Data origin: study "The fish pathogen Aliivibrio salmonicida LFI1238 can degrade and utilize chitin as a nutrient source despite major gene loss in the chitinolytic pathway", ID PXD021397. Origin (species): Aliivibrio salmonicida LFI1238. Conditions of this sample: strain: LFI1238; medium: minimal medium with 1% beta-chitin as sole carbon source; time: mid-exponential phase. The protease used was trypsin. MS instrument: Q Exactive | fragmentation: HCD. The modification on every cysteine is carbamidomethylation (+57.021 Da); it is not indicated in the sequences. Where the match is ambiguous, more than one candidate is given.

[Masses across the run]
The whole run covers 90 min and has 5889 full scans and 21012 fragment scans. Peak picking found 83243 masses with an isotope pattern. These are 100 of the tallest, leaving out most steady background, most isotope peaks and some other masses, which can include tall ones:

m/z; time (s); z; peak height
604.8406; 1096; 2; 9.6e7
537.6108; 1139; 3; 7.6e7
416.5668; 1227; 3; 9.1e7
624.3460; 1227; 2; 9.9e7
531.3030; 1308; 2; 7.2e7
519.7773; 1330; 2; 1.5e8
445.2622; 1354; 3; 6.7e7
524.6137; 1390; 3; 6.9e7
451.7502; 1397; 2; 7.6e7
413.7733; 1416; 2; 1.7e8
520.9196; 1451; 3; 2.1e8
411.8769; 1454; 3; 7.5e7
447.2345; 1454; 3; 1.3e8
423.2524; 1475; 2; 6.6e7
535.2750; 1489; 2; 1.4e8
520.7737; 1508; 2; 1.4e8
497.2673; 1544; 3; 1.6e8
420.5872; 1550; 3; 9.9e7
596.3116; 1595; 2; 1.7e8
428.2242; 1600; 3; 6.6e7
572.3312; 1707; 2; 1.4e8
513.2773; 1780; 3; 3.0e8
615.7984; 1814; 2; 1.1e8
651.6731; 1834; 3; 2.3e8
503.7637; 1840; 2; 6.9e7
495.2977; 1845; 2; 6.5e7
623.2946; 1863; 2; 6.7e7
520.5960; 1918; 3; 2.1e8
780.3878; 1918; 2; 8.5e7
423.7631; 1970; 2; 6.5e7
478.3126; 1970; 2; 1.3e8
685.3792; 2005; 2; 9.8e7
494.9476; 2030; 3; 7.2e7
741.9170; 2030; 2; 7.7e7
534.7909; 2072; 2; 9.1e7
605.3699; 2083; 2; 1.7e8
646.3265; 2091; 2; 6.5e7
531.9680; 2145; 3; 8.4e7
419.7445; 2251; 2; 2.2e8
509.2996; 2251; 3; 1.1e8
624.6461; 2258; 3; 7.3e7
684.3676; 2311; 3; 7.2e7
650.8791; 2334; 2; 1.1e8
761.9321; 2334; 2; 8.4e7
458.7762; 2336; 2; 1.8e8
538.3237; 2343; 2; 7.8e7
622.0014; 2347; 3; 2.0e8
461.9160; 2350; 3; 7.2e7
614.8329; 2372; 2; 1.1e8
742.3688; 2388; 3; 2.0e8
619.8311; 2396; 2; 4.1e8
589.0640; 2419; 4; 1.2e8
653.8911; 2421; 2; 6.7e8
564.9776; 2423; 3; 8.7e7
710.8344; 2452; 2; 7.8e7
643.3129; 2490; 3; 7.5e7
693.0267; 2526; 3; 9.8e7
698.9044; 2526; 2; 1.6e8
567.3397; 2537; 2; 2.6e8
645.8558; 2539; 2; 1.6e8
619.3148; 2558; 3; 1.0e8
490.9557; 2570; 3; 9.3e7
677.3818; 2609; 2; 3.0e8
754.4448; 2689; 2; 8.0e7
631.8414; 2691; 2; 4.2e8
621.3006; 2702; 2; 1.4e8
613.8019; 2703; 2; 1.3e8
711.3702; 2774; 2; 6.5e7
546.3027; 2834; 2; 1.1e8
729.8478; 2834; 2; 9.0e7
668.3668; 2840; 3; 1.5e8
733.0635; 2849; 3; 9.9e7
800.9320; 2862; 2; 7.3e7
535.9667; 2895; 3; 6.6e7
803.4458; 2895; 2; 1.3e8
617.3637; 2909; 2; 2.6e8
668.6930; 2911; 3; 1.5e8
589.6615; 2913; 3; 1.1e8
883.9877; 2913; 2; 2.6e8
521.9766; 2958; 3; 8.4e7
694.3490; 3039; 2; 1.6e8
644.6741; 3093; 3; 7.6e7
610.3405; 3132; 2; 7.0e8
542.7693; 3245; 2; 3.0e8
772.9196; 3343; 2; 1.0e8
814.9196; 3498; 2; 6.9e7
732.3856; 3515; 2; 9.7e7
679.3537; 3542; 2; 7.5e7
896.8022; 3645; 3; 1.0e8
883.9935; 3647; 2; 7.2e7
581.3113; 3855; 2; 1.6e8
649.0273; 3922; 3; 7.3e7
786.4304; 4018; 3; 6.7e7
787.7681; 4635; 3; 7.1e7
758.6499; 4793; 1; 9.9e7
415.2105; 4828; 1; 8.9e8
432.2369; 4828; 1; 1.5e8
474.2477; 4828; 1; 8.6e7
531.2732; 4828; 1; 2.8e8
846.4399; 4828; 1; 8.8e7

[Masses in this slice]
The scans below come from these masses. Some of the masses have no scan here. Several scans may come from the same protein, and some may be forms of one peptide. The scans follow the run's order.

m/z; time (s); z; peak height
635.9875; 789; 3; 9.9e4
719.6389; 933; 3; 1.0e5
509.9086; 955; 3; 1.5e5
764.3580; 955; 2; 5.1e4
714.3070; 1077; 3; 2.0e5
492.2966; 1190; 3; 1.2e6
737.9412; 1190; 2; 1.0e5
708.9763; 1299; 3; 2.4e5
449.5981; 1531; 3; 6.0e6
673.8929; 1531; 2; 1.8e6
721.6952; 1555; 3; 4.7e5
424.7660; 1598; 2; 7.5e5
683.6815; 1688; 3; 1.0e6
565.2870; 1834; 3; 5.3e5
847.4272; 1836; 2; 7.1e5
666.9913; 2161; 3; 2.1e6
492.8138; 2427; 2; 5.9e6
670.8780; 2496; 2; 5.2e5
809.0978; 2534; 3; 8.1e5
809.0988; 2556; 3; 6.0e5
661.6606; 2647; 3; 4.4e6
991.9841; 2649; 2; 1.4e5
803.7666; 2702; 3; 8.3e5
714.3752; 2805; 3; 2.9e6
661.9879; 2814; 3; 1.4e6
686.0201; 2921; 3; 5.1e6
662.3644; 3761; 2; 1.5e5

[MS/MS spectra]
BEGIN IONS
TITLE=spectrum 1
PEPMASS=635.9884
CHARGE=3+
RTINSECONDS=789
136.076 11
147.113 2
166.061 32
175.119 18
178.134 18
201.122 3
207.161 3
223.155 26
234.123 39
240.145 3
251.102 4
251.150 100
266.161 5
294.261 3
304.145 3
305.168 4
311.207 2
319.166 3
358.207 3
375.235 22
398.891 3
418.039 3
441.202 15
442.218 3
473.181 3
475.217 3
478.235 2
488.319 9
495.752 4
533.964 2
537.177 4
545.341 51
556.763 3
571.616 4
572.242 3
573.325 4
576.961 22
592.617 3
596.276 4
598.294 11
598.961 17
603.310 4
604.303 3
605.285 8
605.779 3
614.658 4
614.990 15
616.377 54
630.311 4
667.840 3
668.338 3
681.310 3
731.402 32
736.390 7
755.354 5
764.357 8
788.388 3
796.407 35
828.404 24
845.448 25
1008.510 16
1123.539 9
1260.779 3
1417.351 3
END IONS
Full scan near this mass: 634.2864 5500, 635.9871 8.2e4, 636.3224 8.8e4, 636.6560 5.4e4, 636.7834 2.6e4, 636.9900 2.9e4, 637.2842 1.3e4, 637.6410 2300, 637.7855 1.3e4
Candidate: LHKEM[+15.9949]KDYNDAGITVR
Match confidence: 0.99
Source protein: Thiol:disulfide interchange protein (dsbC, B6EMW9)
Marked peaks: b2 at 251.150 | y6 at 616.377 | y5 at 545.341 | y14-CH4SO²⁺ at 796.407 | y7 at 731.402 | a2 at 223.155 | y8 at 845.448 | y14²⁺ at 828.404 | y3 at 375.235 | y1 at 175.119 | y9 at 1008.510 | y15³⁺ at 598.294 | immonium Y at 136.076 | y10 at 1123.539 | y4 at 488.319 | y13²⁺ at 764.357 | y13-H2O²⁺ at 755.354 | HK internal at 266.161 | prec-CH4SO³⁺ at 614.658 | prec-NH3³⁺ at 630.311 | y9-H2O²⁺ at 495.752 | b11²⁺ at 681.310 | y3-NH3 at 358.207 | TV internal at 201.122

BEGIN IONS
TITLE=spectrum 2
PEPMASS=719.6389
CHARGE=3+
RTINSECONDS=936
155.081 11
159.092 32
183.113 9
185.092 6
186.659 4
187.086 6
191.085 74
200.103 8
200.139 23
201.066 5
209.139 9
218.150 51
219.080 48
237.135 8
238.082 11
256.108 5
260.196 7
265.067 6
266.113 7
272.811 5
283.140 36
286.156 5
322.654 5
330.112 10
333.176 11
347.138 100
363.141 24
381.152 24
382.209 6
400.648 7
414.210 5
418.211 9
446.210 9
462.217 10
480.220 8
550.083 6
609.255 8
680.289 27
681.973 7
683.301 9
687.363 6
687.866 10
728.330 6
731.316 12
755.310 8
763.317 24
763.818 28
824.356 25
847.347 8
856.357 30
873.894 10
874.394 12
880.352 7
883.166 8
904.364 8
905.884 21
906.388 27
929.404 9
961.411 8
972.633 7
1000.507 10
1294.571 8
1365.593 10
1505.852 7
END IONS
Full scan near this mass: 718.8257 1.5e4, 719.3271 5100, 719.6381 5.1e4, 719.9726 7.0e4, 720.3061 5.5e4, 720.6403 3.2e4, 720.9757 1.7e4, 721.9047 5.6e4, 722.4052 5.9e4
Candidate: M[+15.9949]AQVWCADDKQQAM[+15.9949]EDAK
Match confidence: 0.99
Source protein: Thiol:disulfide interchange protein (dsbC, B6EMW9)
Marked peaks: b3 at 347.138 | a2 at 191.085 | y2 at 218.150 | b2 at 219.080 | b3-CH4SO at 283.140 | immonium W at 159.092 | y14²⁺ at 856.357 | y13²⁺ iso1 at 763.818 | y6 at 680.289 | y15²⁺ iso1 at 906.388 | y14-CH4SO²⁺ at 824.356 | y13²⁺ at 763.317 | y2-H2O at 200.139 | y15²⁺ at 905.884 | y15-CH4SO²⁺ iso1 at 874.394 | y13-CH4SO²⁺ at 731.316 | y3 at 333.176 | b2-CH4SO at 155.081 | y12 at 1365.593 | b3-NH3 at 330.112 | y4 at 462.217 | y15-CH4SO²⁺ at 873.894 | y9-CH4SO at 1000.507 | a4 at 418.211 | b4 at 446.210 | y12²⁺ at 683.301 | AQ internal at 200.103 | y5 at 609.255 | y14-H2O²⁺ at 847.347 | b15-NH3²⁺ at 904.364 | y16-NH3²⁺ at 961.411 | b4-CH4SO at 382.209 | QVW internal at 414.210 | VW internal at 286.156

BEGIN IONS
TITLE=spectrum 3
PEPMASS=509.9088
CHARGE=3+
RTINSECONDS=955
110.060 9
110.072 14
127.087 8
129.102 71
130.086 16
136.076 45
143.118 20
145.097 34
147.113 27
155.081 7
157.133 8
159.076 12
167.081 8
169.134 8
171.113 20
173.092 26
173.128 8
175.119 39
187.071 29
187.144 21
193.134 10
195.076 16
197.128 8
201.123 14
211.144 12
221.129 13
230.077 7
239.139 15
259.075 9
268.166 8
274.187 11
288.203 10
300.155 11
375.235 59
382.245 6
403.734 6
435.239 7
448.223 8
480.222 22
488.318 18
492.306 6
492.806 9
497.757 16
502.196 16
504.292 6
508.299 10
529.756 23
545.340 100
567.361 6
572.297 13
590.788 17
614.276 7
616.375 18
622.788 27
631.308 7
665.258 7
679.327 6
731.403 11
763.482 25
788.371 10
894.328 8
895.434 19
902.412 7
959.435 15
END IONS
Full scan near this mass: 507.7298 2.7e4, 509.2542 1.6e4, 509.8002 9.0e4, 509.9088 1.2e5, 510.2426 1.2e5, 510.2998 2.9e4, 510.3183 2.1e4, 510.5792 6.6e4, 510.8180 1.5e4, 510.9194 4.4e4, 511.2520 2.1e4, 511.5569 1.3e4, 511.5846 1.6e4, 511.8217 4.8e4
Compared with scan 1, this peptide measures about 378.24 Da lighter. Shared peaks include scan 1's y1, y3, y4, y5, y6 and y7.
Candidate: EM[+15.9949]KDYNDAGITVR
Match confidence: 0.99
Source protein: Thiol:disulfide interchange protein (dsbC, B6EMW9)
Marked peaks: y5 at 545.340 | y3 at 375.235 | immonium Y at 136.076 | y1 at 175.119 | y4 at 488.318 | y6 at 616.375 | b4-H2O at 502.196 | y7 at 731.403 | y2 at 274.187 | b2-H2O at 259.075 | b7-H2O at 894.328 | b5-H2O at 665.258

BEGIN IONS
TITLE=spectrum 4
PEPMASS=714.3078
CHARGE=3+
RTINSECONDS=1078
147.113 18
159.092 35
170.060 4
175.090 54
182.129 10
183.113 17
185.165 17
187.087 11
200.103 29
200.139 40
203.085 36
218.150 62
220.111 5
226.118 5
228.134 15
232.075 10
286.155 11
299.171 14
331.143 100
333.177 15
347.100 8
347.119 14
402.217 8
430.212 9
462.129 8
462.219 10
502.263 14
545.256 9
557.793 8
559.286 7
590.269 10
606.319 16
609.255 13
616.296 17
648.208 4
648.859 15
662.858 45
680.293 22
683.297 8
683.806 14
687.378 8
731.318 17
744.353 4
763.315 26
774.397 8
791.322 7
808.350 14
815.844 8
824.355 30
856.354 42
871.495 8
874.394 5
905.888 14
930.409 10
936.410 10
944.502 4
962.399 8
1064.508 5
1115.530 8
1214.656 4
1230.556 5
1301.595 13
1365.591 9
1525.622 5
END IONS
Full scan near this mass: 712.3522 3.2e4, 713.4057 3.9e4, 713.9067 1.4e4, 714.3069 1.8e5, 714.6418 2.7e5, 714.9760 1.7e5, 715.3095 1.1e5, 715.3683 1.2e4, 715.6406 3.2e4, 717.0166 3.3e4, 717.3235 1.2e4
Against scan 2, the neutral mass is about 15.99 Da lighter. The peaks in common include scan 2's y4, y5, y6, y12, y12²⁺, y13²⁺, y14²⁺ and y15²⁺. Shifted by that mass: scan 2's b2 to 203.085, b3 to 331.143, b4 to 430.212.
Candidate: MAQVWCADDKQQAM[+15.9949]EDAK
Match confidence: 0.99
Source protein: Thiol:disulfide interchange protein (dsbC, B6EMW9)
Marked peaks: b3 at 331.143 | y2 at 218.150 | a2 at 175.090 | y14²⁺ at 856.354 | y2-H2O at 200.139 | b2 at 203.085 | immonium W at 159.092 | y14-CH4SO²⁺ at 824.355 | AQ internal at 200.103 | y13²⁺ at 763.315 | y6 at 680.293 | y1 at 147.113 | b12²⁺ at 731.318 | b5 at 616.296 | y3 at 333.177 | QV internal at 228.134 | y7 at 808.350 | WC internal at 347.119 | AQV internal at 299.171 | y15²⁺ at 905.888 | y5 at 609.255 | y12-CH4SO at 1301.595 | VW internal at 286.155 | CA internal at 232.075 | y4 at 462.219 | y10²⁺ at 590.269 | y8 at 936.410 | y5-CH4SO at 545.256 | y12 at 1365.591 | b4 at 430.212 | a4 at 402.217 | y10-CH4SO at 1115.530 | CAD internal at 347.100 | y12²⁺ at 683.297 | CADD internal at 462.129 | y7-NH3 at 791.322 | y9 at 1064.508 | y11-CH4SO at 1230.556 | y13 at 1525.622 | y7-CH4SO at 744.353

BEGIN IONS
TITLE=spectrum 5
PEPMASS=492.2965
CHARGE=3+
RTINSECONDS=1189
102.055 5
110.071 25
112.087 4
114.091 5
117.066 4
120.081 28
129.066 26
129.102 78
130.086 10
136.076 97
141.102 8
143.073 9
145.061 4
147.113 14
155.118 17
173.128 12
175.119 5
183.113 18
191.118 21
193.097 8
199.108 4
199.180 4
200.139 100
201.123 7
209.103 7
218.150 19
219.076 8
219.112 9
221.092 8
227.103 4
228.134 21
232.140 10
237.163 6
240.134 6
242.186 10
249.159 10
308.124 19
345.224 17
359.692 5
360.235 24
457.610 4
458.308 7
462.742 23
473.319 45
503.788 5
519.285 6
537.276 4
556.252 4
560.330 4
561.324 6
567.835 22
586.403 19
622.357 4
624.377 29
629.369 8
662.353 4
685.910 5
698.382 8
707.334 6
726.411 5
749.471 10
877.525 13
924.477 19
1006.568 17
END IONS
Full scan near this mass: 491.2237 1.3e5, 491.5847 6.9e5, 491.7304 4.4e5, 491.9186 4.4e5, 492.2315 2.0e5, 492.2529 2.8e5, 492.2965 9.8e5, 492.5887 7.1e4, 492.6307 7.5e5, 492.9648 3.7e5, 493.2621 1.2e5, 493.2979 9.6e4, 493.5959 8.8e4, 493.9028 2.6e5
Candidate: NIIKEQYLLGRK
Match confidence: 0.99
Source protein: Thiol:disulfide interchange protein (dsbC, B6EMW9)
Marked peaks: a2 at 200.139 | immonium Y at 136.076 | y1-H2O at 129.102 | y4 at 473.319 | y10²⁺ at 624.377 | y3 at 360.235 | y9²⁺ at 567.835 | b2 at 228.134 | y5 at 586.403 | y8 at 1006.568 | y1 at 147.113 | y7 at 877.525 | IK internal at 242.186 | y6 at 749.471 | y1-NH3 at 130.086 | y4²⁺ at 237.163 | immonium E at 102.055 | y8²⁺ at 503.788 | b6 at 726.411 | immonium R-NH3 at 112.087

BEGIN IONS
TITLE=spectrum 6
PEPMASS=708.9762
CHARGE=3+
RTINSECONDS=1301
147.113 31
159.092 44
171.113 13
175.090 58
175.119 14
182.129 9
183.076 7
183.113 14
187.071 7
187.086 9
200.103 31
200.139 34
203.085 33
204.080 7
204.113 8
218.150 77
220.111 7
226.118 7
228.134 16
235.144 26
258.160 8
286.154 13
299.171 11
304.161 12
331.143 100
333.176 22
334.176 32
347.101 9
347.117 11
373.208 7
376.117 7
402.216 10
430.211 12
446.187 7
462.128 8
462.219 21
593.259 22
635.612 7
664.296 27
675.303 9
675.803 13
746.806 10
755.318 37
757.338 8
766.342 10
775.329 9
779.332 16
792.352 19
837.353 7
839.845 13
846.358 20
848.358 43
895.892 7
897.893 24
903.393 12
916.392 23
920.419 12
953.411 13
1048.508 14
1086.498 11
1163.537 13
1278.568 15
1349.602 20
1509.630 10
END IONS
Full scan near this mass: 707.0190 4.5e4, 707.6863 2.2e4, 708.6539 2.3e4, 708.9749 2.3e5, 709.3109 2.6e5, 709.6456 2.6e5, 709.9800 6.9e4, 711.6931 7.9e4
Compared with scan 4, the neutral mass is about 15.99 Da lighter. The peaks in common include scan 4's b2, b3, b4, y1, y2, y3 and y4. Shifted by that mass: that scan's y5 to 593.259, y6 to 664.296, y7 to 792.352, y8 to 920.419, y9 to 1048.508.
Candidate: MAQVWCADDKQQAMEDAK
Match confidence: 0.99
Source protein: Thiol:disulfide interchange protein (dsbC, B6EMW9)
Marked peaks: b3 at 331.143 | y2 at 218.150 | a2 at 175.090 | immonium W at 159.092 | y14²⁺ at 848.358 | y13²⁺ at 755.318 | y2-H2O at 200.139 | b2 at 203.085 | y1 at 147.113 | AQ internal at 200.103 | y6 at 664.296 | y15²⁺ at 897.893 | y3 at 333.176 | y5 at 593.259 | y4 at 462.219 | y12 at 1349.602 | y7 at 792.352 | QV internal at 228.134 | y11 at 1278.568 | y9 at 1048.508 | VW internal at 286.154 | y16-NH3²⁺ at 953.411 | y14-NH3²⁺ at 839.845 | y10 at 1163.537 | y12²⁺ iso1 at 675.803 | y8 at 920.419 | b4 at 430.211 | y8-NH3 at 903.393 | WC internal at 347.117 | AQV internal at 299.171 | y13-NH3²⁺ at 746.806 | y13 at 1509.630 | a4 at 402.216 | y12²⁺ at 675.303 | CAD internal at 347.101 | y7-NH3 at 775.329 | CADD internal at 462.128 | VW-CO internal at 258.160 | VWC internal at 446.187 | AD internal at 187.071 | MED internal at 376.117

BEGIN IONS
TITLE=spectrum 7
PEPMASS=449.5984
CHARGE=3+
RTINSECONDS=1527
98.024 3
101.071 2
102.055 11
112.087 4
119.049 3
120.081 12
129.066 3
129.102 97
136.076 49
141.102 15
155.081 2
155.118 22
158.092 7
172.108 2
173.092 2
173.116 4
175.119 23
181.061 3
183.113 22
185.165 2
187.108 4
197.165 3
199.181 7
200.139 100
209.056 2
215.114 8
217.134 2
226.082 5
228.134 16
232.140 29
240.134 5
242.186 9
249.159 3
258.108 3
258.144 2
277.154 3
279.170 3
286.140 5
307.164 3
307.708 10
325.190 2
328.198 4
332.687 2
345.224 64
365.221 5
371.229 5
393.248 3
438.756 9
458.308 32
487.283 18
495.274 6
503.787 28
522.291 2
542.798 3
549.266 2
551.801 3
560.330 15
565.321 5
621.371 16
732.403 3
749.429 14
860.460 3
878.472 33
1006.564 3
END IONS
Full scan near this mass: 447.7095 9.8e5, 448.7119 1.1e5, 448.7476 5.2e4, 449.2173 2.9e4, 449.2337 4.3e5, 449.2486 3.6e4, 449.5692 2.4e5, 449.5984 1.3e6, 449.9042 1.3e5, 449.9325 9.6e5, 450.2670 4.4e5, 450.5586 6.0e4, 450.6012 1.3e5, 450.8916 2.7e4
Against scan 5, the neutral mass is about 128.09 Da lighter. Recurring here: scan 5's b2. Shifted by that mass, divided by the ion's charge: scan 5's y3 to 232.140 (y2 here), y4 to 345.224 (y3 here), y4²⁺ to 173.116 (y3²⁺ here), y5 to 458.308 (y4 here), y6 to 621.371 (y5 here).
Candidate: NIIKEQYLLGR
Match confidence: 0.99
Source protein: Thiol:disulfide interchange protein (dsbC, B6EMW9)
Marked peaks: a2 at 200.139 | y3 at 345.224 | immonium Y at 136.076 | y7 at 878.472 | y4 at 458.308 | y2 at 232.140 | y8²⁺ at 503.787 | y1 at 175.119 | y5 at 621.371 | b2 at 228.134 | y9²⁺ at 560.330 | y6 at 749.429 | immonium E at 102.055 | IK internal at 242.186 | y2-NH3 at 215.114 | y1-NH3 at 158.092 | y8-NH3²⁺ at 495.274 | KE-H2O internal at 240.134 | IKE internal at 371.229 | immonium R-NH3 at 112.087 | y3-NH3 at 328.198 | y3²⁺ at 173.116 | y6-NH3 at 732.403 | YL internal at 277.154 | y8 at 1006.564 | y7-H2O at 860.460 | YL-CO internal at 249.159 | EQ internal at 258.108 | KE internal at 258.144 | KEQY internal at 549.266 | immonium Q at 101.071

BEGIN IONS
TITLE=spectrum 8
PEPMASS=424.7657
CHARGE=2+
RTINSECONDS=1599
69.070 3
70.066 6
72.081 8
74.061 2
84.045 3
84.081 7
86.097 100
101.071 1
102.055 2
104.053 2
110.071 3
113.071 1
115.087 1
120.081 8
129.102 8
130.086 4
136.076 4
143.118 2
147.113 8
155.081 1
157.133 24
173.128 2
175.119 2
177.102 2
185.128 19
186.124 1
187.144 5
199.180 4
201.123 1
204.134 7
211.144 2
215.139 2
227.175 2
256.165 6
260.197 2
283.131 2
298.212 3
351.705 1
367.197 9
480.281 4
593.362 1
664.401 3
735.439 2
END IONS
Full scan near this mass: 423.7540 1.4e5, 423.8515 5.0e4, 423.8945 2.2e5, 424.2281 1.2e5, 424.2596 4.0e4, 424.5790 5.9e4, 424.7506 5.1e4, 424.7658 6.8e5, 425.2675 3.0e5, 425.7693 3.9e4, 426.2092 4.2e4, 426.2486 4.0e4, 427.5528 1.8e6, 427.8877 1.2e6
Candidate: LAALLYGK
Match confidence: 0.99
Source protein: Type IV pilus, mannose-sensitive hemagglutinin D (MSHN) (mshN, B6EM75)
Marked peaks: immonium L/I at 86.097 | a2 at 157.133 | b2 at 185.128 | y3 at 367.197 | y1 at 147.113 | y1-H2O at 129.102 | y2 at 204.134 | immonium K-NH3 at 84.081 | b3 at 256.165 | y4 at 480.281 | immonium Y at 136.076 | LL-CO internal at 199.180 | y1-NH3 at 130.086 | ALL internal at 298.212 | y6 at 664.401 | LL internal at 227.175 | y7 at 735.439 | y2-H2O at 186.124 | y5 at 593.362

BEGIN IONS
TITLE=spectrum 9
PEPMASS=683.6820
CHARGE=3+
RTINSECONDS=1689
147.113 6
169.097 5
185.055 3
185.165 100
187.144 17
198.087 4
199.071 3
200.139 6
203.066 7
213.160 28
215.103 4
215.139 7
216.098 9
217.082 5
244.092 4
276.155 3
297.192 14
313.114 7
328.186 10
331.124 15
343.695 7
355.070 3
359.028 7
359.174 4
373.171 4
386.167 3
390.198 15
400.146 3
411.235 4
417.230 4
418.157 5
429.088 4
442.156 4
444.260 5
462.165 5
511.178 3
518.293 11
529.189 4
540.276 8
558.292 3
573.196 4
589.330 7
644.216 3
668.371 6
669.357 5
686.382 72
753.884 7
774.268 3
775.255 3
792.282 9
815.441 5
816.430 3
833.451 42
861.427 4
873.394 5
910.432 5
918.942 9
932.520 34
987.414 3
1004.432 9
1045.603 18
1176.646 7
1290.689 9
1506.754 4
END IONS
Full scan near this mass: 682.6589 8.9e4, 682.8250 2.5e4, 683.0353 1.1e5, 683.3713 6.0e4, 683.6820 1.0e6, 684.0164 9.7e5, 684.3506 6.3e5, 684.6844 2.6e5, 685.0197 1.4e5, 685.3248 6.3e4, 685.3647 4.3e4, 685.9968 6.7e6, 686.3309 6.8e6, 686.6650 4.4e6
Candidate: LVDSQSENMIVFPAKNEK
Match confidence: 0.99
Source protein: Thiol:disulfide interchange protein (dsbC, B6EMW9)
Marked peaks: a2 at 185.165 | y6 at 686.382 | y7 at 833.451 | y8 at 932.520 | b2 at 213.160 | y9 at 1045.603 | y3 at 390.198 | DSQ internal at 331.124 | PAK internal at 297.192 | y4 at 518.293 | b3 at 328.186 | y16²⁺ at 918.942 | b9 at 1004.432 | SQ internal at 216.098 | y11 at 1290.689 | PAKNE internal at 540.276 | DSQ-H2O internal at 313.114 | y10 at 1176.646 | y13²⁺ at 753.884 | y6²⁺ at 343.695 | DS internal at 203.066 | y5 at 589.330 | y1 at 147.113 | y6-H2O at 668.371 | AK internal at 200.139 | y6-NH3 at 669.357 | SENM internal at 462.165 | b8 at 873.394 | y7-H2O at 815.441 | FPAK internal at 444.260 | y16-NH3²⁺ at 910.432 | SE internal at 217.082 | DSQS internal at 418.157 | PA internal at 169.097 | y13 at 1506.754 | y3-NH3 at 373.171 | NMI internal at 359.174 | y15²⁺ at 861.427 | y7²⁺ at 417.230 | SQ-H2O internal at 198.087 | PAKN internal at 411.235 | VD internal at 215.103 | EN internal at 244.092 | y7-NH3 at 816.430 | b9-NH3 at 987.414 | DS-H2O internal at 185.055 | SE-H2O internal at 199.071 | y2 at 276.155

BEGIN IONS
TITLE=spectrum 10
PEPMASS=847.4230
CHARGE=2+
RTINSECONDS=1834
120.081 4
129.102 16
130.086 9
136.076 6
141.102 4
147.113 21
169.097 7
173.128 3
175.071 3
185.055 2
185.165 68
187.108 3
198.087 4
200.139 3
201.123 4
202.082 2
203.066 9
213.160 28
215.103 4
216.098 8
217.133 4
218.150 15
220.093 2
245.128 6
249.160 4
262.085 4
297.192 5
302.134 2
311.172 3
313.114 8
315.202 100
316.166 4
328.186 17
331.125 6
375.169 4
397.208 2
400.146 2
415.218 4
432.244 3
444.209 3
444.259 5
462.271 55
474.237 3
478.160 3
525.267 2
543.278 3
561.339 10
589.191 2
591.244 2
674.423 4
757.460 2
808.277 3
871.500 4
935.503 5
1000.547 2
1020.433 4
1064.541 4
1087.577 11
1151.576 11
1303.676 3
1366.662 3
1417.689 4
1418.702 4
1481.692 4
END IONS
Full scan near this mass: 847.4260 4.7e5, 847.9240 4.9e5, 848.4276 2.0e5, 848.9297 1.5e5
Compared with scan 9, this peptide measures about 355.19 Da lighter. The peaks in common include that scan's b2, b3 and y1. Shifted by that mass: that scan's y11 to 935.503 (y8 here), y13 to 1151.576 (y10 here).
Candidate: LVDSQSENM[+15.9949]IVFPAK
Match confidence: 0.90
Source protein: Thiol:disulfide interchange protein (dsbC, B6EMW9)
Marked peaks: y3 at 315.202 | a2 at 185.165 | y4 at 462.271 | b2 at 213.160 | y1 at 147.113 | b3 at 328.186 | y1-H2O at 129.102 | y2 at 218.150 | y10 at 1151.576 | y10-CH4SO at 1087.577 | y5 at 561.339 | DS internal at 203.066 | y1-NH3 at 130.086 | SQ internal at 216.098 | DSQ-H2O internal at 313.114 | PA internal at 169.097 | DSQ internal at 331.125 | FP internal at 245.128 | y3-H2O at 297.192 | y4-H2O at 444.259 | y8 at 935.503 | immonium F at 120.081 | PA-CO internal at 141.102 | y9 at 1064.541 | y6 at 674.423 | y13 at 1481.692 | FPA internal at 316.166 | VD internal at 215.103 | NM[+15.9949] internal at 262.085 | y13-CH4SO iso1 at 1418.702 | SQ-H2O internal at 198.087 | y13-CH4SO at 1417.689 | y8-CH4SO at 871.500 | y2-NH3 at 201.123 | b9 at 1020.433 | FP-CO internal at 217.133 | b4 at 415.218 | NM[+15.9949]I internal at 375.169 | NM[+15.9949]IV internal at 474.237 | y2-H2O at 200.139 | DS-CO internal at 175.071 | VD-CO internal at 187.108 | b5 at 543.278 | y12 at 1366.662 | SENM[+15.9949] internal at 478.160 | DS-H2O internal at 185.055 | y9-CH4SO at 1000.547 | b4-H2O at 397.208 | b5-H2O at 525.267 | VDS internal at 302.134 | y7-CH4SO at 757.460

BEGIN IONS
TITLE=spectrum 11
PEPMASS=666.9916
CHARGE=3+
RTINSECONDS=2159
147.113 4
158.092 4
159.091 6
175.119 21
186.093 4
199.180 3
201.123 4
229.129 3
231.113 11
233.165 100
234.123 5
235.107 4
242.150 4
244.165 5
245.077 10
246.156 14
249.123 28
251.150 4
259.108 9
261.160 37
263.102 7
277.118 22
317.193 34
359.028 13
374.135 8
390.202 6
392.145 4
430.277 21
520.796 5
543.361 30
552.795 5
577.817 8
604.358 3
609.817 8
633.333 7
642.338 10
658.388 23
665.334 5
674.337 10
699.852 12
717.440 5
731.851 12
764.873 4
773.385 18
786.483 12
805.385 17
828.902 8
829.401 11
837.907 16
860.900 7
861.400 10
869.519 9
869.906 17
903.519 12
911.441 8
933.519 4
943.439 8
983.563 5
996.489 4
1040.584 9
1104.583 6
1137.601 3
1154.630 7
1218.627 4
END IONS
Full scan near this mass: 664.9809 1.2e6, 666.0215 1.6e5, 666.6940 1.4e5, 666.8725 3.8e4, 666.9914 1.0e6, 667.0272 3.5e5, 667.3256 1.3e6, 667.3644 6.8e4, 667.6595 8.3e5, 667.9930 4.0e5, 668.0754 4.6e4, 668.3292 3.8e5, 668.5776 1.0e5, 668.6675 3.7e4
Candidate: IFEFDENGNM[+15.9949]KDLLAAR
Match confidence: 0.99
Source protein: Thiol:disulfide interchange protein (dsbC, B6EMW9)
Marked peaks: a2 at 233.165 | b2 at 261.160 | y3 at 317.193 | y5 at 543.361 | FE-CO internal at 249.123 | y6 at 658.388 | FE internal at 277.118 | y1 at 175.119 | y4 at 430.277 | y14-CH4SO²⁺ at 773.385 | y15²⁺ at 869.906 | y14²⁺ at 805.385 | y15-CH4SO²⁺ at 837.907 | y2 at 246.156 | y7 at 786.483 | y13-CH4SO²⁺ at 699.852 | y13²⁺ at 731.851 | DE internal at 245.077 | y12-CH4SO²⁺ at 642.338 | y15-NH3²⁺ at 861.400 | y12²⁺ at 674.337 | FE-H2O internal at 259.108 | y10-CH4SO at 1040.584 | y8-CH4SO at 869.519 | y16-CH4SO²⁺ at 911.441 | EFD-H2O internal at 374.135 | y16²⁺ at 943.439 | y11-CH4SO²⁺ at 577.817 | y11²⁺ at 609.817 | y11-CH4SO at 1154.630 | FD internal at 263.102 | y15-H2O²⁺ at 860.900 | y10 at 1104.583 | b3 at 390.202 | y9-CH4SO at 983.563 | y10²⁺ at 552.795 | y12-H2O²⁺ at 665.334 | y10-CH4SO²⁺ at 520.796 | EFD internal at 392.145 | y11 at 1218.627 | FD-CO internal at 235.107 | y1-NH3 at 158.092 | y8 at 933.519 | y2-NH3 at 229.129
Likely also present: IQAHFVDQGVWIRPFGK (3+), giving y1 at 147.113 | b2 at 242.150 | y5 at 604.358 | y6 at 717.440 | y7 at 903.519 | b9 at 996.489

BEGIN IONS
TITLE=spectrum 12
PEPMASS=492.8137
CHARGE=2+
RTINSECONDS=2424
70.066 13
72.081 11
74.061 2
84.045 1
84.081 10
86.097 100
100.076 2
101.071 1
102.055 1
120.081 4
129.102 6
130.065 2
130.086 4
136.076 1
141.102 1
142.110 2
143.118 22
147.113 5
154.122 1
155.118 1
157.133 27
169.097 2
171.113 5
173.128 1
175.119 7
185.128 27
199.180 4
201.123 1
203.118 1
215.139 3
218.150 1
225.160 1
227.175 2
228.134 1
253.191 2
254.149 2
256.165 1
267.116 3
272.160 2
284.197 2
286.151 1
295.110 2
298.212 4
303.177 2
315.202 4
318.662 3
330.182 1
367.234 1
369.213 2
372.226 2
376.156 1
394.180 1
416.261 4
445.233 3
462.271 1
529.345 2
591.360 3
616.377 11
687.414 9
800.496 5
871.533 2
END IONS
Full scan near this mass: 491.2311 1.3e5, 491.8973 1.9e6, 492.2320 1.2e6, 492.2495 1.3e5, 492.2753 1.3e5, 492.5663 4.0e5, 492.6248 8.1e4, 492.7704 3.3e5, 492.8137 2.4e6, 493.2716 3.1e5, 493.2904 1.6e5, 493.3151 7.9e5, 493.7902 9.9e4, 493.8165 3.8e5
Candidate: LALASLLQR
Match confidence: 0.99
Source protein: Type IV pilus, mannose-sensitive hemagglutinin D (MSHN) (mshN, B6EM75)
Marked peaks: immonium L/I at 86.097 | b2 at 185.128 | a2 at 157.133 | y5 at 616.377 | y6 at 687.414 | y1 at 175.119 | y7 at 800.496 | y3 at 416.261 | b3 at 298.212 | LL-CO internal at 199.180 | y2 at 303.177 | y4 at 529.345 | LAS internal at 272.160 | LAS-H2O internal at 254.149 | LL internal at 227.175 | y8 at 871.533 | ALA internal at 256.165 | immonium Q-NH3 at 84.045 | y2-NH3 at 286.151 | SL internal at 201.123 | immonium Q at 101.071 | SL-CO internal at 173.128

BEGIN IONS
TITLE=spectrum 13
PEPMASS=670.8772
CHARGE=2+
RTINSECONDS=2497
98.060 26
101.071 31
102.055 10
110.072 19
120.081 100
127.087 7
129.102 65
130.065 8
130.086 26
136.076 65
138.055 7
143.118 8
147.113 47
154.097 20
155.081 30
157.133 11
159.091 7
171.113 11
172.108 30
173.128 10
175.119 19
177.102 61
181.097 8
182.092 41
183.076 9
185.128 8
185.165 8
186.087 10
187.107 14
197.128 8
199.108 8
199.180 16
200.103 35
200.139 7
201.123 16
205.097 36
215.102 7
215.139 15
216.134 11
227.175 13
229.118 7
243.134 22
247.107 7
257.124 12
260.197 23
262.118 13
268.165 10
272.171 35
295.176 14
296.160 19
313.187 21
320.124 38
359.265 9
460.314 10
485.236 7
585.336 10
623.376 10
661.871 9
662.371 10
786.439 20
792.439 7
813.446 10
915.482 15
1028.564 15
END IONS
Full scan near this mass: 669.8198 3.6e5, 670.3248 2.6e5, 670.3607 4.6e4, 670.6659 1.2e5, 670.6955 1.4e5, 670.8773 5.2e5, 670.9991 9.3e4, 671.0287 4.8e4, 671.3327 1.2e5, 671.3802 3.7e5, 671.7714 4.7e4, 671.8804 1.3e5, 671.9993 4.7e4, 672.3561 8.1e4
Candidate: QAILEYYTVLK
Match confidence: 0.99
Source protein: Type IV pilus, mannose-sensitive hemagglutinin D (MSHN) (mshN, B6EM75)
Marked peaks: immonium Y at 136.076 | y1-H2O at 129.102 | y1 at 147.113 | b2-H2O at 182.092 | b2 at 200.103 | a1 at 101.071 | a2 at 172.108 | y1-NH3 at 130.086 | y2 at 260.197 | b3 at 313.187 | y6 at 786.439 | b3-NH3 at 296.160 | y7 at 915.482 | y8 at 1028.564 | b3-H2O at 295.176 | y5 at 623.376 | y4 at 460.314 | immonium E at 102.055 | prec-H2O²⁺ iso1 at 662.371 | prec-H2O²⁺ at 661.871 | b2-NH3 at 183.076 | y3 at 359.265

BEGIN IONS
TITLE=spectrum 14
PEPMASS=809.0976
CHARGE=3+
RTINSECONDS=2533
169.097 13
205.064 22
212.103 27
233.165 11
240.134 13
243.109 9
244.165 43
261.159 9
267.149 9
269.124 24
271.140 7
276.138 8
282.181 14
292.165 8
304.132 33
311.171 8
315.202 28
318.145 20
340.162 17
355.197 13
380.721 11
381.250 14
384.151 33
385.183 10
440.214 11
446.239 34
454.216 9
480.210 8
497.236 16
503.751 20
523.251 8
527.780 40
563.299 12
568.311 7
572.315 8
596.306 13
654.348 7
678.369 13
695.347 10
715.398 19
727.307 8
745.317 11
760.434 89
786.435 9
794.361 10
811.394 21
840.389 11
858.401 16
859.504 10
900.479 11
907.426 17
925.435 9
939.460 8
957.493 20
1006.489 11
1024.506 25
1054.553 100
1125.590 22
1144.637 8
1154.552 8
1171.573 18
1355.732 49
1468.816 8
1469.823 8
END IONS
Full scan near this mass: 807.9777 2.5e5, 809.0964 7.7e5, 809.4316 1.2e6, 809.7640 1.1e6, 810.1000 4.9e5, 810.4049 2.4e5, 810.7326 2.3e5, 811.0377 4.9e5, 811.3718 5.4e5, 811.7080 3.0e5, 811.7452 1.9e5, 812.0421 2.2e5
Candidate: M[+15.9949]GVN[+0.9840]GTPAIVLPNGDLVPGYKPAK
Match confidence: 0.85
Source protein: Thiol:disulfide interchange protein (dsbC, B6EMW9)
Marked peaks: y7 at 760.434 | y13 at 1355.732 | PGYK internal at 446.239 | b3 at 304.132 | PNGD internal at 384.151 | y3 at 315.202 | PNG internal at 269.124 | b2 at 205.064 | PGY internal at 318.145 | PNGDL internal at 497.236 | b9 at 858.401 | PAI internal at 282.181 | PAIV internal at 381.250 | y13²⁺ at 678.369 | PNGDLV internal at 596.306 | b3-CH4SO at 240.134 | y7²⁺ at 380.721 | b8 at 745.317 | b9-H2O at 840.389 | y8 at 859.504 | b8-H2O at 727.307 | a3 at 276.138 | y14 iso1 at 1469.823 | y14 at 1468.816 | b10-H2O at 939.460 | y11 at 1144.637

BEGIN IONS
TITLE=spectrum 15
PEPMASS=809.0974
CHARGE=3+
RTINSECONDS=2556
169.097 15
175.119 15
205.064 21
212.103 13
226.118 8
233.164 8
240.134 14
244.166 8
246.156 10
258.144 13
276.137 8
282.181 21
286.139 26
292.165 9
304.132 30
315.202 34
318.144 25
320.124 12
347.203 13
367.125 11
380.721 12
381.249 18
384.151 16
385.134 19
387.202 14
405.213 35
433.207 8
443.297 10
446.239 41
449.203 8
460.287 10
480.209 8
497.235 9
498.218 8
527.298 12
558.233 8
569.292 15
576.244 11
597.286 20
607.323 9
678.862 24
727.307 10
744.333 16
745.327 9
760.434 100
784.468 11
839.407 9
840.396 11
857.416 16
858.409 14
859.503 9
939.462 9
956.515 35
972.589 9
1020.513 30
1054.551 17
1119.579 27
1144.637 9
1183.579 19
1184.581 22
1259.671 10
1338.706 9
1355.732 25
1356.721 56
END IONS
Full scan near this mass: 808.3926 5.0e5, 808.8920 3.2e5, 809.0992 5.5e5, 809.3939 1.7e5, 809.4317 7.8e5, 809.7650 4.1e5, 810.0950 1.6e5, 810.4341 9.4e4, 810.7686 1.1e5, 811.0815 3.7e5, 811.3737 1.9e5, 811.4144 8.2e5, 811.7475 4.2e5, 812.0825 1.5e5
Same precursor as scan 14 and at about the same time. A modification may sit on another residue here, which would move the fragments between the two sites. The peaks in common include that scan's b2, b3, y3, y7, y7²⁺, y8 and y11.
Candidate: M[+15.9949]GVNGTPAIVLPN[+0.9840]GDLVPGYKPAK
Match confidence: 0.98
Source protein: Thiol:disulfide interchange protein (dsbC, B6EMW9)
Marked peaks: y7 at 760.434 | y13 at 1356.721 | PGYK internal at 446.239 | y3 at 315.202 | b3 at 304.132 | GDL internal at 286.139 | PGY internal at 318.144 | y13²⁺ at 678.862 | b2 at 205.064 | PAI internal at 282.181 | PN[+0.9840]GDLV internal at 597.286 | PN[+0.9840]GD internal at 385.134 | PAIV internal at 381.249 | b8 at 744.333 | b9 at 857.416 | b3-CH4SO at 240.134 | y7²⁺ at 380.721 | b9-NH3 at 840.396 | b6 at 576.244 | b8-NH3 at 727.307 | y12 at 1259.671 | y4 at 443.297 | y9 at 972.589 | y11 at 1144.637 | b10-NH3 at 939.462 | y8 at 859.503 | y13-H2O at 1338.706 | b9-H2O at 839.407 | PN[+0.9840]GDL internal at 498.218 | b6-H2O at 558.233 | a3 at 276.137

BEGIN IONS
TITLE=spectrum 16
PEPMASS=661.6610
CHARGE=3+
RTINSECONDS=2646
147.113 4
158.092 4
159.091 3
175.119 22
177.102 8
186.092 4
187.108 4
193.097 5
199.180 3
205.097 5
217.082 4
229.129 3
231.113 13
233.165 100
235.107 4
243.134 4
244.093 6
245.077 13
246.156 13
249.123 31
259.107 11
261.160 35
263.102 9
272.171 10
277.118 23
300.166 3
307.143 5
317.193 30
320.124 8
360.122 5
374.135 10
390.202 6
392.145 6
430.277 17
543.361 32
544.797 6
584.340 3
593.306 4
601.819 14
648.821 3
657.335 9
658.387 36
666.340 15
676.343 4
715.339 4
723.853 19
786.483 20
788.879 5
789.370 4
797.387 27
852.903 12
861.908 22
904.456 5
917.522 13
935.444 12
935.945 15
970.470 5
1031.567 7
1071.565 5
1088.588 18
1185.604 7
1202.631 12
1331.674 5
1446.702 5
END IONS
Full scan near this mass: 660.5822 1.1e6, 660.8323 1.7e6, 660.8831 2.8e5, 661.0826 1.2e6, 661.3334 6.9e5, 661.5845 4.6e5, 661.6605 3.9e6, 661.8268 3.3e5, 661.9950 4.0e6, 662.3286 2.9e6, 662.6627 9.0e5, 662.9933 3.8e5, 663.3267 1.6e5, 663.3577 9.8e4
Compared with scan 11, the neutral mass is about 15.99 Da lighter. The peaks in common include that scan's b3, y1, y2, y3, y4, y5, y6 and y7. Shifted by that mass, divided by the ion's charge: scan 11's y8 to 917.522, y10 to 1088.588, y10²⁺ to 544.797, y11 to 1202.631, y11²⁺ to 601.819.
Candidate: IFEFDENGNMKDLLAAR
Match confidence: 0.99
Source protein: Thiol:disulfide interchange protein (dsbC, B6EMW9)
Marked peaks: a2 at 233.165 | y6 at 658.387 | b2 at 261.160 | y5 at 543.361 | FE-CO internal at 249.123 | y3 at 317.193 | y14²⁺ at 797.387 | FE internal at 277.118 | y15²⁺ at 861.908 | y1 at 175.119 | y7 at 786.483 | y13²⁺ at 723.853 | y10 at 1088.588 | y4 at 430.277 | y12²⁺ at 666.340 | y16²⁺ iso1 at 935.945 | y11²⁺ at 601.819 | y2 at 246.156 | y8 at 917.522 | DE internal at 245.077 | y11 at 1202.631 | y15-H2O²⁺ at 852.903 | y16²⁺ at 935.444 | FE-H2O internal at 259.107 | EFD-H2O internal at 374.135 | y12-H2O²⁺ at 657.335 | FD internal at 263.102 | y11-NH3 at 1185.604 | y9 at 1031.567 | y10²⁺ at 544.797 | EFD internal at 392.145 | b3 at 390.202 | EN internal at 244.093 | y13 at 1446.702 | y12 at 1331.674 | y10-NH3 at 1071.565 | y14-NH3²⁺ at 788.879 | y13-NH3²⁺ at 715.339 | DE-CO internal at 217.082 | y11-NH3²⁺ at 593.306 | y1-NH3 at 158.092 | FD-CO internal at 235.107 | y2-NH3 at 229.129 | y3-NH3 at 300.166

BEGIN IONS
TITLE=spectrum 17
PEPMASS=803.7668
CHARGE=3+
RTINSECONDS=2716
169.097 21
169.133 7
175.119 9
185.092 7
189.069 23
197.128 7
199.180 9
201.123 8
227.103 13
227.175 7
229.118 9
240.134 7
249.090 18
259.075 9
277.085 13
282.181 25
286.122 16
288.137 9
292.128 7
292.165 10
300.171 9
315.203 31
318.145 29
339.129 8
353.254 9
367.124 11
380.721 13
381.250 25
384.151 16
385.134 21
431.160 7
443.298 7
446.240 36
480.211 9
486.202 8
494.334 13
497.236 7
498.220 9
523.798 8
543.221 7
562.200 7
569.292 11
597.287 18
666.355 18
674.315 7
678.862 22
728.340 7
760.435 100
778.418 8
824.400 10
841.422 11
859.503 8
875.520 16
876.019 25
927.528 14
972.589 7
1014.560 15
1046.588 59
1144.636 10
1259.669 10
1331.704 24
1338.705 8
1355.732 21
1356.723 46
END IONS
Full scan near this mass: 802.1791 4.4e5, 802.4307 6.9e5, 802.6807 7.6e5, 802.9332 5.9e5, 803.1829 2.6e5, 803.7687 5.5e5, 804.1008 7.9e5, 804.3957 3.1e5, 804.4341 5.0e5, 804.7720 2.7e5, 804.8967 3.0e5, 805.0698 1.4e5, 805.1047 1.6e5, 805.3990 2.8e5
Against scan 15, this peptide measures about 15.99 Da lighter. Recurring here: scan 15's y7, y7²⁺, y8, y9, y11, y12, y13 and y13²⁺. Shifted by that mass: scan 15's b2 to 189.069, b3 to 288.137, b8 to 728.340, b9 to 841.422.
Candidate: MGVNGTPAIVLPN[+0.9840]GDLVPGYKPAK
Match confidence: 0.98
Source protein: Thiol:disulfide interchange protein (dsbC, B6EMW9)
Marked peaks: y7 at 760.435 | y13 at 1356.723 | PGYK internal at 446.240 | y3 at 315.203 | PGY internal at 318.145 | PAI internal at 282.181 | PAIV internal at 381.250 | b2 at 189.069 | y13²⁺ at 678.862 | PN[+0.9840]GD internal at 385.134 | PN[+0.9840]GDLV internal at 597.287 | y7²⁺ at 380.721 | PAIVL internal at 494.334 | b9 at 841.422 | y11 at 1144.636 | b9-NH3 at 824.400 | y12 at 1259.669 | PN[+0.9840]GDL internal at 498.220 | b3 at 288.137 | y8 at 859.503 | y13-H2O at 1338.705 | y2-NH3 at 201.123 | y9 at 972.589 | y4 at 443.298 | b6-NH3 at 543.221 | b8 at 728.340

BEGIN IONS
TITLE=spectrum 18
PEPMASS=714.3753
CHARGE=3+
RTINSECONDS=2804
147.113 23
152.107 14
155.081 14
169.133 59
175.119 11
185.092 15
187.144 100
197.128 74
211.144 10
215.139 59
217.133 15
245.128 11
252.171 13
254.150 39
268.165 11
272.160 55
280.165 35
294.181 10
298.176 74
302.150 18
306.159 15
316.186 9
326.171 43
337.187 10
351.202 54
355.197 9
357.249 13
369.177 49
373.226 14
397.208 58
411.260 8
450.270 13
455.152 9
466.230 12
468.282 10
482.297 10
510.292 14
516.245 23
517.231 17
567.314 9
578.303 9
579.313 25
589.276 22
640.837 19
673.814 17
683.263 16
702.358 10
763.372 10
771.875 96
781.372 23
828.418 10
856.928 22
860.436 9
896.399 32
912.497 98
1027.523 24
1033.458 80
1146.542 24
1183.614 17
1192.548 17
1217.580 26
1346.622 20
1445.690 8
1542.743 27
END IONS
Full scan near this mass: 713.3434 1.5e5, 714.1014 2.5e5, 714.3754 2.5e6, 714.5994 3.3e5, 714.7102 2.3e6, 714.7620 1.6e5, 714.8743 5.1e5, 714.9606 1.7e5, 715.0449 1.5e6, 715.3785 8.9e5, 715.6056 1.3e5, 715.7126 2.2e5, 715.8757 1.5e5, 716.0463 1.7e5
Candidate: LTTLGLPVEAIHDSDIDGFK
Match confidence: 0.99
Source protein: Thiol:disulfide interchange protein (dsbC, B6EMW9)
Marked peaks: a2 at 187.144 | y14²⁺ at 771.875 | y9 at 1033.458 | b2-H2O at 197.128 | b3-H2O at 298.176 | b2 at 215.139 | PVEA internal at 397.208 | TLG internal at 272.160 | y3 at 351.202 | PVE internal at 326.171 | TLG-H2O internal at 254.150 | y8 at 896.399 | y14 at 1542.743 | y11 at 1217.580 | y5 at 579.313 | y10 at 1146.542 | y1 at 147.113 | y7 at 781.372 | y16²⁺ at 856.928 | y12 at 1346.622 | y9²⁺ at 517.231 | y12²⁺ at 673.814 | PVEAI internal at 510.292 | y4 at 466.230 | GLP internal at 268.165 | y15²⁺ at 828.418 | LP internal at 211.144 | y2 at 294.181 | b5-H2O at 468.282 | b3 at 316.186 | HDSD internal at 455.152 | y13 at 1445.690 | b4-H2O at 411.260

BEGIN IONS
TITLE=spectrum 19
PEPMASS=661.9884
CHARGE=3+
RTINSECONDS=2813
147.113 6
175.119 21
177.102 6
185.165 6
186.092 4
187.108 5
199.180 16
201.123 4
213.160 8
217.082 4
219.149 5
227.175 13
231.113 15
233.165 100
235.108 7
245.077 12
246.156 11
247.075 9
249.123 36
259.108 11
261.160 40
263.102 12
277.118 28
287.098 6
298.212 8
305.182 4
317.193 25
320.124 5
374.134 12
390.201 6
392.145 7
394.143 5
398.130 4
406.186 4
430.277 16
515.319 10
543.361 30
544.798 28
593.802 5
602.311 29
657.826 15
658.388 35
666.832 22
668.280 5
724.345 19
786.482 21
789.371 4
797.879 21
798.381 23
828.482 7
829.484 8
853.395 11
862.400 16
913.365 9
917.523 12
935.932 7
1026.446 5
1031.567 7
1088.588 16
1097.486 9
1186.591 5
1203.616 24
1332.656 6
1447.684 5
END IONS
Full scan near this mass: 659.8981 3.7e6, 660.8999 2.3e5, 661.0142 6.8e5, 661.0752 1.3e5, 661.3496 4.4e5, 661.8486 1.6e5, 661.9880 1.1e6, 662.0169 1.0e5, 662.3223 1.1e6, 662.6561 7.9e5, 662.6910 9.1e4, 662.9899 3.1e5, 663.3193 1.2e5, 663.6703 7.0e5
Against scan 16, this peptide measures about 0.98 Da heavier. Recurring here: that scan's y4, y5, y6, y7, y8, y9, y10 and y10²⁺. Shifted by that mass, divided by the ion's charge: that scan's y11 to 1203.616, y11²⁺ to 602.311, y12 to 1332.656, y12²⁺ to 666.832, y13 to 1447.684.
Candidate: IFEFDEN[+0.9840]GNMKDLLAAR
Match confidence: 0.99
Source protein: Thiol:disulfide interchange protein (dsbC, B6EMW9)
Marked peaks: a2 at 233.165 | b2 at 261.160 | FE-CO internal at 249.123 | y6 at 658.388 | y5 at 543.361 | y11²⁺ at 602.311 | y10²⁺ at 544.798 | FE internal at 277.118 | y3 at 317.193 | y11 at 1203.616 | y14²⁺ iso1 at 798.381 | y12²⁺ at 666.832 | y7 at 786.482 | y1 at 175.119 | y14²⁺ at 797.879 | y13²⁺ at 724.345 | y15²⁺ at 862.400 | y4 at 430.277 | y10 at 1088.588 | LL-CO internal at 199.180 | y12-H2O²⁺ at 657.826 | LL internal at 227.175 | FD internal at 263.102 | EFD-H2O internal at 374.134 | DE internal at 245.077 | y8 at 917.523 | y15-H2O²⁺ at 853.395 | FE-H2O internal at 259.108 | y2 at 246.156 | LLA internal at 298.212 | y9 at 1031.567 | EFD internal at 392.145 | y16²⁺ at 935.932 | FD-CO internal at 235.108 | b3 at 390.201 | y12 at 1332.656 | N[+0.9840]GN internal at 287.098 | y11-NH3 at 1186.591 | y13 at 1447.684 | y11-NH3²⁺ at 593.802 | DE-CO internal at 217.082 | y14-NH3²⁺ at 789.371

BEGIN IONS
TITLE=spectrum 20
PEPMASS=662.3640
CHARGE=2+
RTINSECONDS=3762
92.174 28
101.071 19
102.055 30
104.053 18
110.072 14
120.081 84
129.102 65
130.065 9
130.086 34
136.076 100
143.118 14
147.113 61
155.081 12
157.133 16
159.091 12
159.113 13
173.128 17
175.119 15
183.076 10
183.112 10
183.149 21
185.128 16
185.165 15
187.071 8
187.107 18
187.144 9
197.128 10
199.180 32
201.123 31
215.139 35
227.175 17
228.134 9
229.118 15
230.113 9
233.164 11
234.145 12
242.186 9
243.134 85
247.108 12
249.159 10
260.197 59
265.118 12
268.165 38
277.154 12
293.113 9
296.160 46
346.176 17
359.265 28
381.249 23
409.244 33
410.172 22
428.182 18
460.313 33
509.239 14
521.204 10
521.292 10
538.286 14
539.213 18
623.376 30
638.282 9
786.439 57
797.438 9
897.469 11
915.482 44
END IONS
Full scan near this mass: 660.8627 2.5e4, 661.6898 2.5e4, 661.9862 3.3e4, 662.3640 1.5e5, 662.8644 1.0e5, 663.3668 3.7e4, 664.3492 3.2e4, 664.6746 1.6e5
Compared with scan 13, this peptide measures about 17.03 Da lighter. Shared peaks include scan 13's y1, y2, y3, y4, y5, y6 and y7. Shifted by that mass: that scan's b2 to 183.076, b3 to 296.160.
Candidate: [-17.0265]-QAILEYYTVLK
Match confidence: 0.99
Source protein: Type IV pilus, mannose-sensitive hemagglutinin D (MSHN) (mshN, B6EM75)
Marked peaks: immonium Y at 136.076 | y1-H2O at 129.102 | y1 at 147.113 | y2 at 260.197 | y6 at 786.439 | b3 at 296.160 | y7 at 915.482 | a3 at 268.165 | y1-NH3 at 130.086 | b4 at 409.244 | y4 at 460.313 | y5 at 623.376 | immonium E at 102.055 | y3 at 359.265 | a4 at 381.249 | YYT-H2O internal at 410.172 | immonium Q at 101.071 | YYT internal at 428.182 | b5 at 538.286 | a2 at 155.081 | y7-H2O at 897.469 | b2 at 183.076 | y2-H2O at 242.186

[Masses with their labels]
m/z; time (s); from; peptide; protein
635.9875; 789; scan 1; LHKEM[+15.9949]KDYNDAGITVR; dsbC
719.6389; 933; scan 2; M[+15.9949]AQVWCADDKQQAM[+15.9949]EDAK; dsbC
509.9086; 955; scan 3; EM[+15.9949]KDYNDAGITVR; dsbC
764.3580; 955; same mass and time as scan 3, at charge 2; EM[+15.9949]KDYNDAGITVR; dsbC
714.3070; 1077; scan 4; MAQVWCADDKQQAM[+15.9949]EDAK; dsbC
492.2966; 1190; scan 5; NIIKEQYLLGRK; dsbC
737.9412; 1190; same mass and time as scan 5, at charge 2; NIIKEQYLLGRK; dsbC
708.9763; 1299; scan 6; MAQVWCADDKQQAMEDAK; dsbC
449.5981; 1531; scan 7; NIIKEQYLLGR; dsbC
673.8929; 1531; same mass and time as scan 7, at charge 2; NIIKEQYLLGR; dsbC
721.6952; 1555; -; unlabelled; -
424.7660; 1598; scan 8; LAALLYGK; mshN
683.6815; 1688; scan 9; LVDSQSENMIVFPAKNEK; dsbC
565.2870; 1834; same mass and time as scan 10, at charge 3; LVDSQSENM[+15.9949]IVFPAK; dsbC
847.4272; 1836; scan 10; LVDSQSENM[+15.9949]IVFPAK; dsbC
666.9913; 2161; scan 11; IFEFDENGNM[+15.9949]KDLLAAR; dsbC
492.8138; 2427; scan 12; LALASLLQR; mshN
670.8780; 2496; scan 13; QAILEYYTVLK; mshN
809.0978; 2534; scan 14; M[+15.9949]GVN[+0.9840]GTPAIVLPNGDLVPGYKPAK; dsbC
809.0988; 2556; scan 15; M[+15.9949]GVNGTPAIVLPN[+0.9840]GDLVPGYKPAK; dsbC
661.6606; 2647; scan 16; IFEFDENGNMKDLLAAR; dsbC
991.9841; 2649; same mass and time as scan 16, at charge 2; IFEFDENGNMKDLLAAR; dsbC
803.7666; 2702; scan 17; MGVNGTPAIVLPN[+0.9840]GDLVPGYKPAK; dsbC
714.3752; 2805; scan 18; LTTLGLPVEAIHDSDIDGFK; dsbC
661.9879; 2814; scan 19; IFEFDEN[+0.9840]GNMKDLLAAR; dsbC
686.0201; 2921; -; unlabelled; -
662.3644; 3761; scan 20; [-17.0265]-QAILEYYTVLK; mshN

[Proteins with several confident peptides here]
- Scans 1, 2, 3, 4, 5, 6, 7, 9, 10, 11, 14, 15, 16, 17, 18 and 19: 10 peptides of Thiol:disulfide interchange protein (dsbC, B6EMW9). These scans cover residues 53-72, 95-111, 115-132, 149-164, 181-198 and 215-250 of its 258 residues.
- Scans 8, 12, 13 and 20: 3 peptides of Type IV pilus, mannose-sensitive hemagglutinin D (MSHN) (mshN, B6EM75). These scans cover residues 184-194, 206-213 and 238-246 of its 357 residues.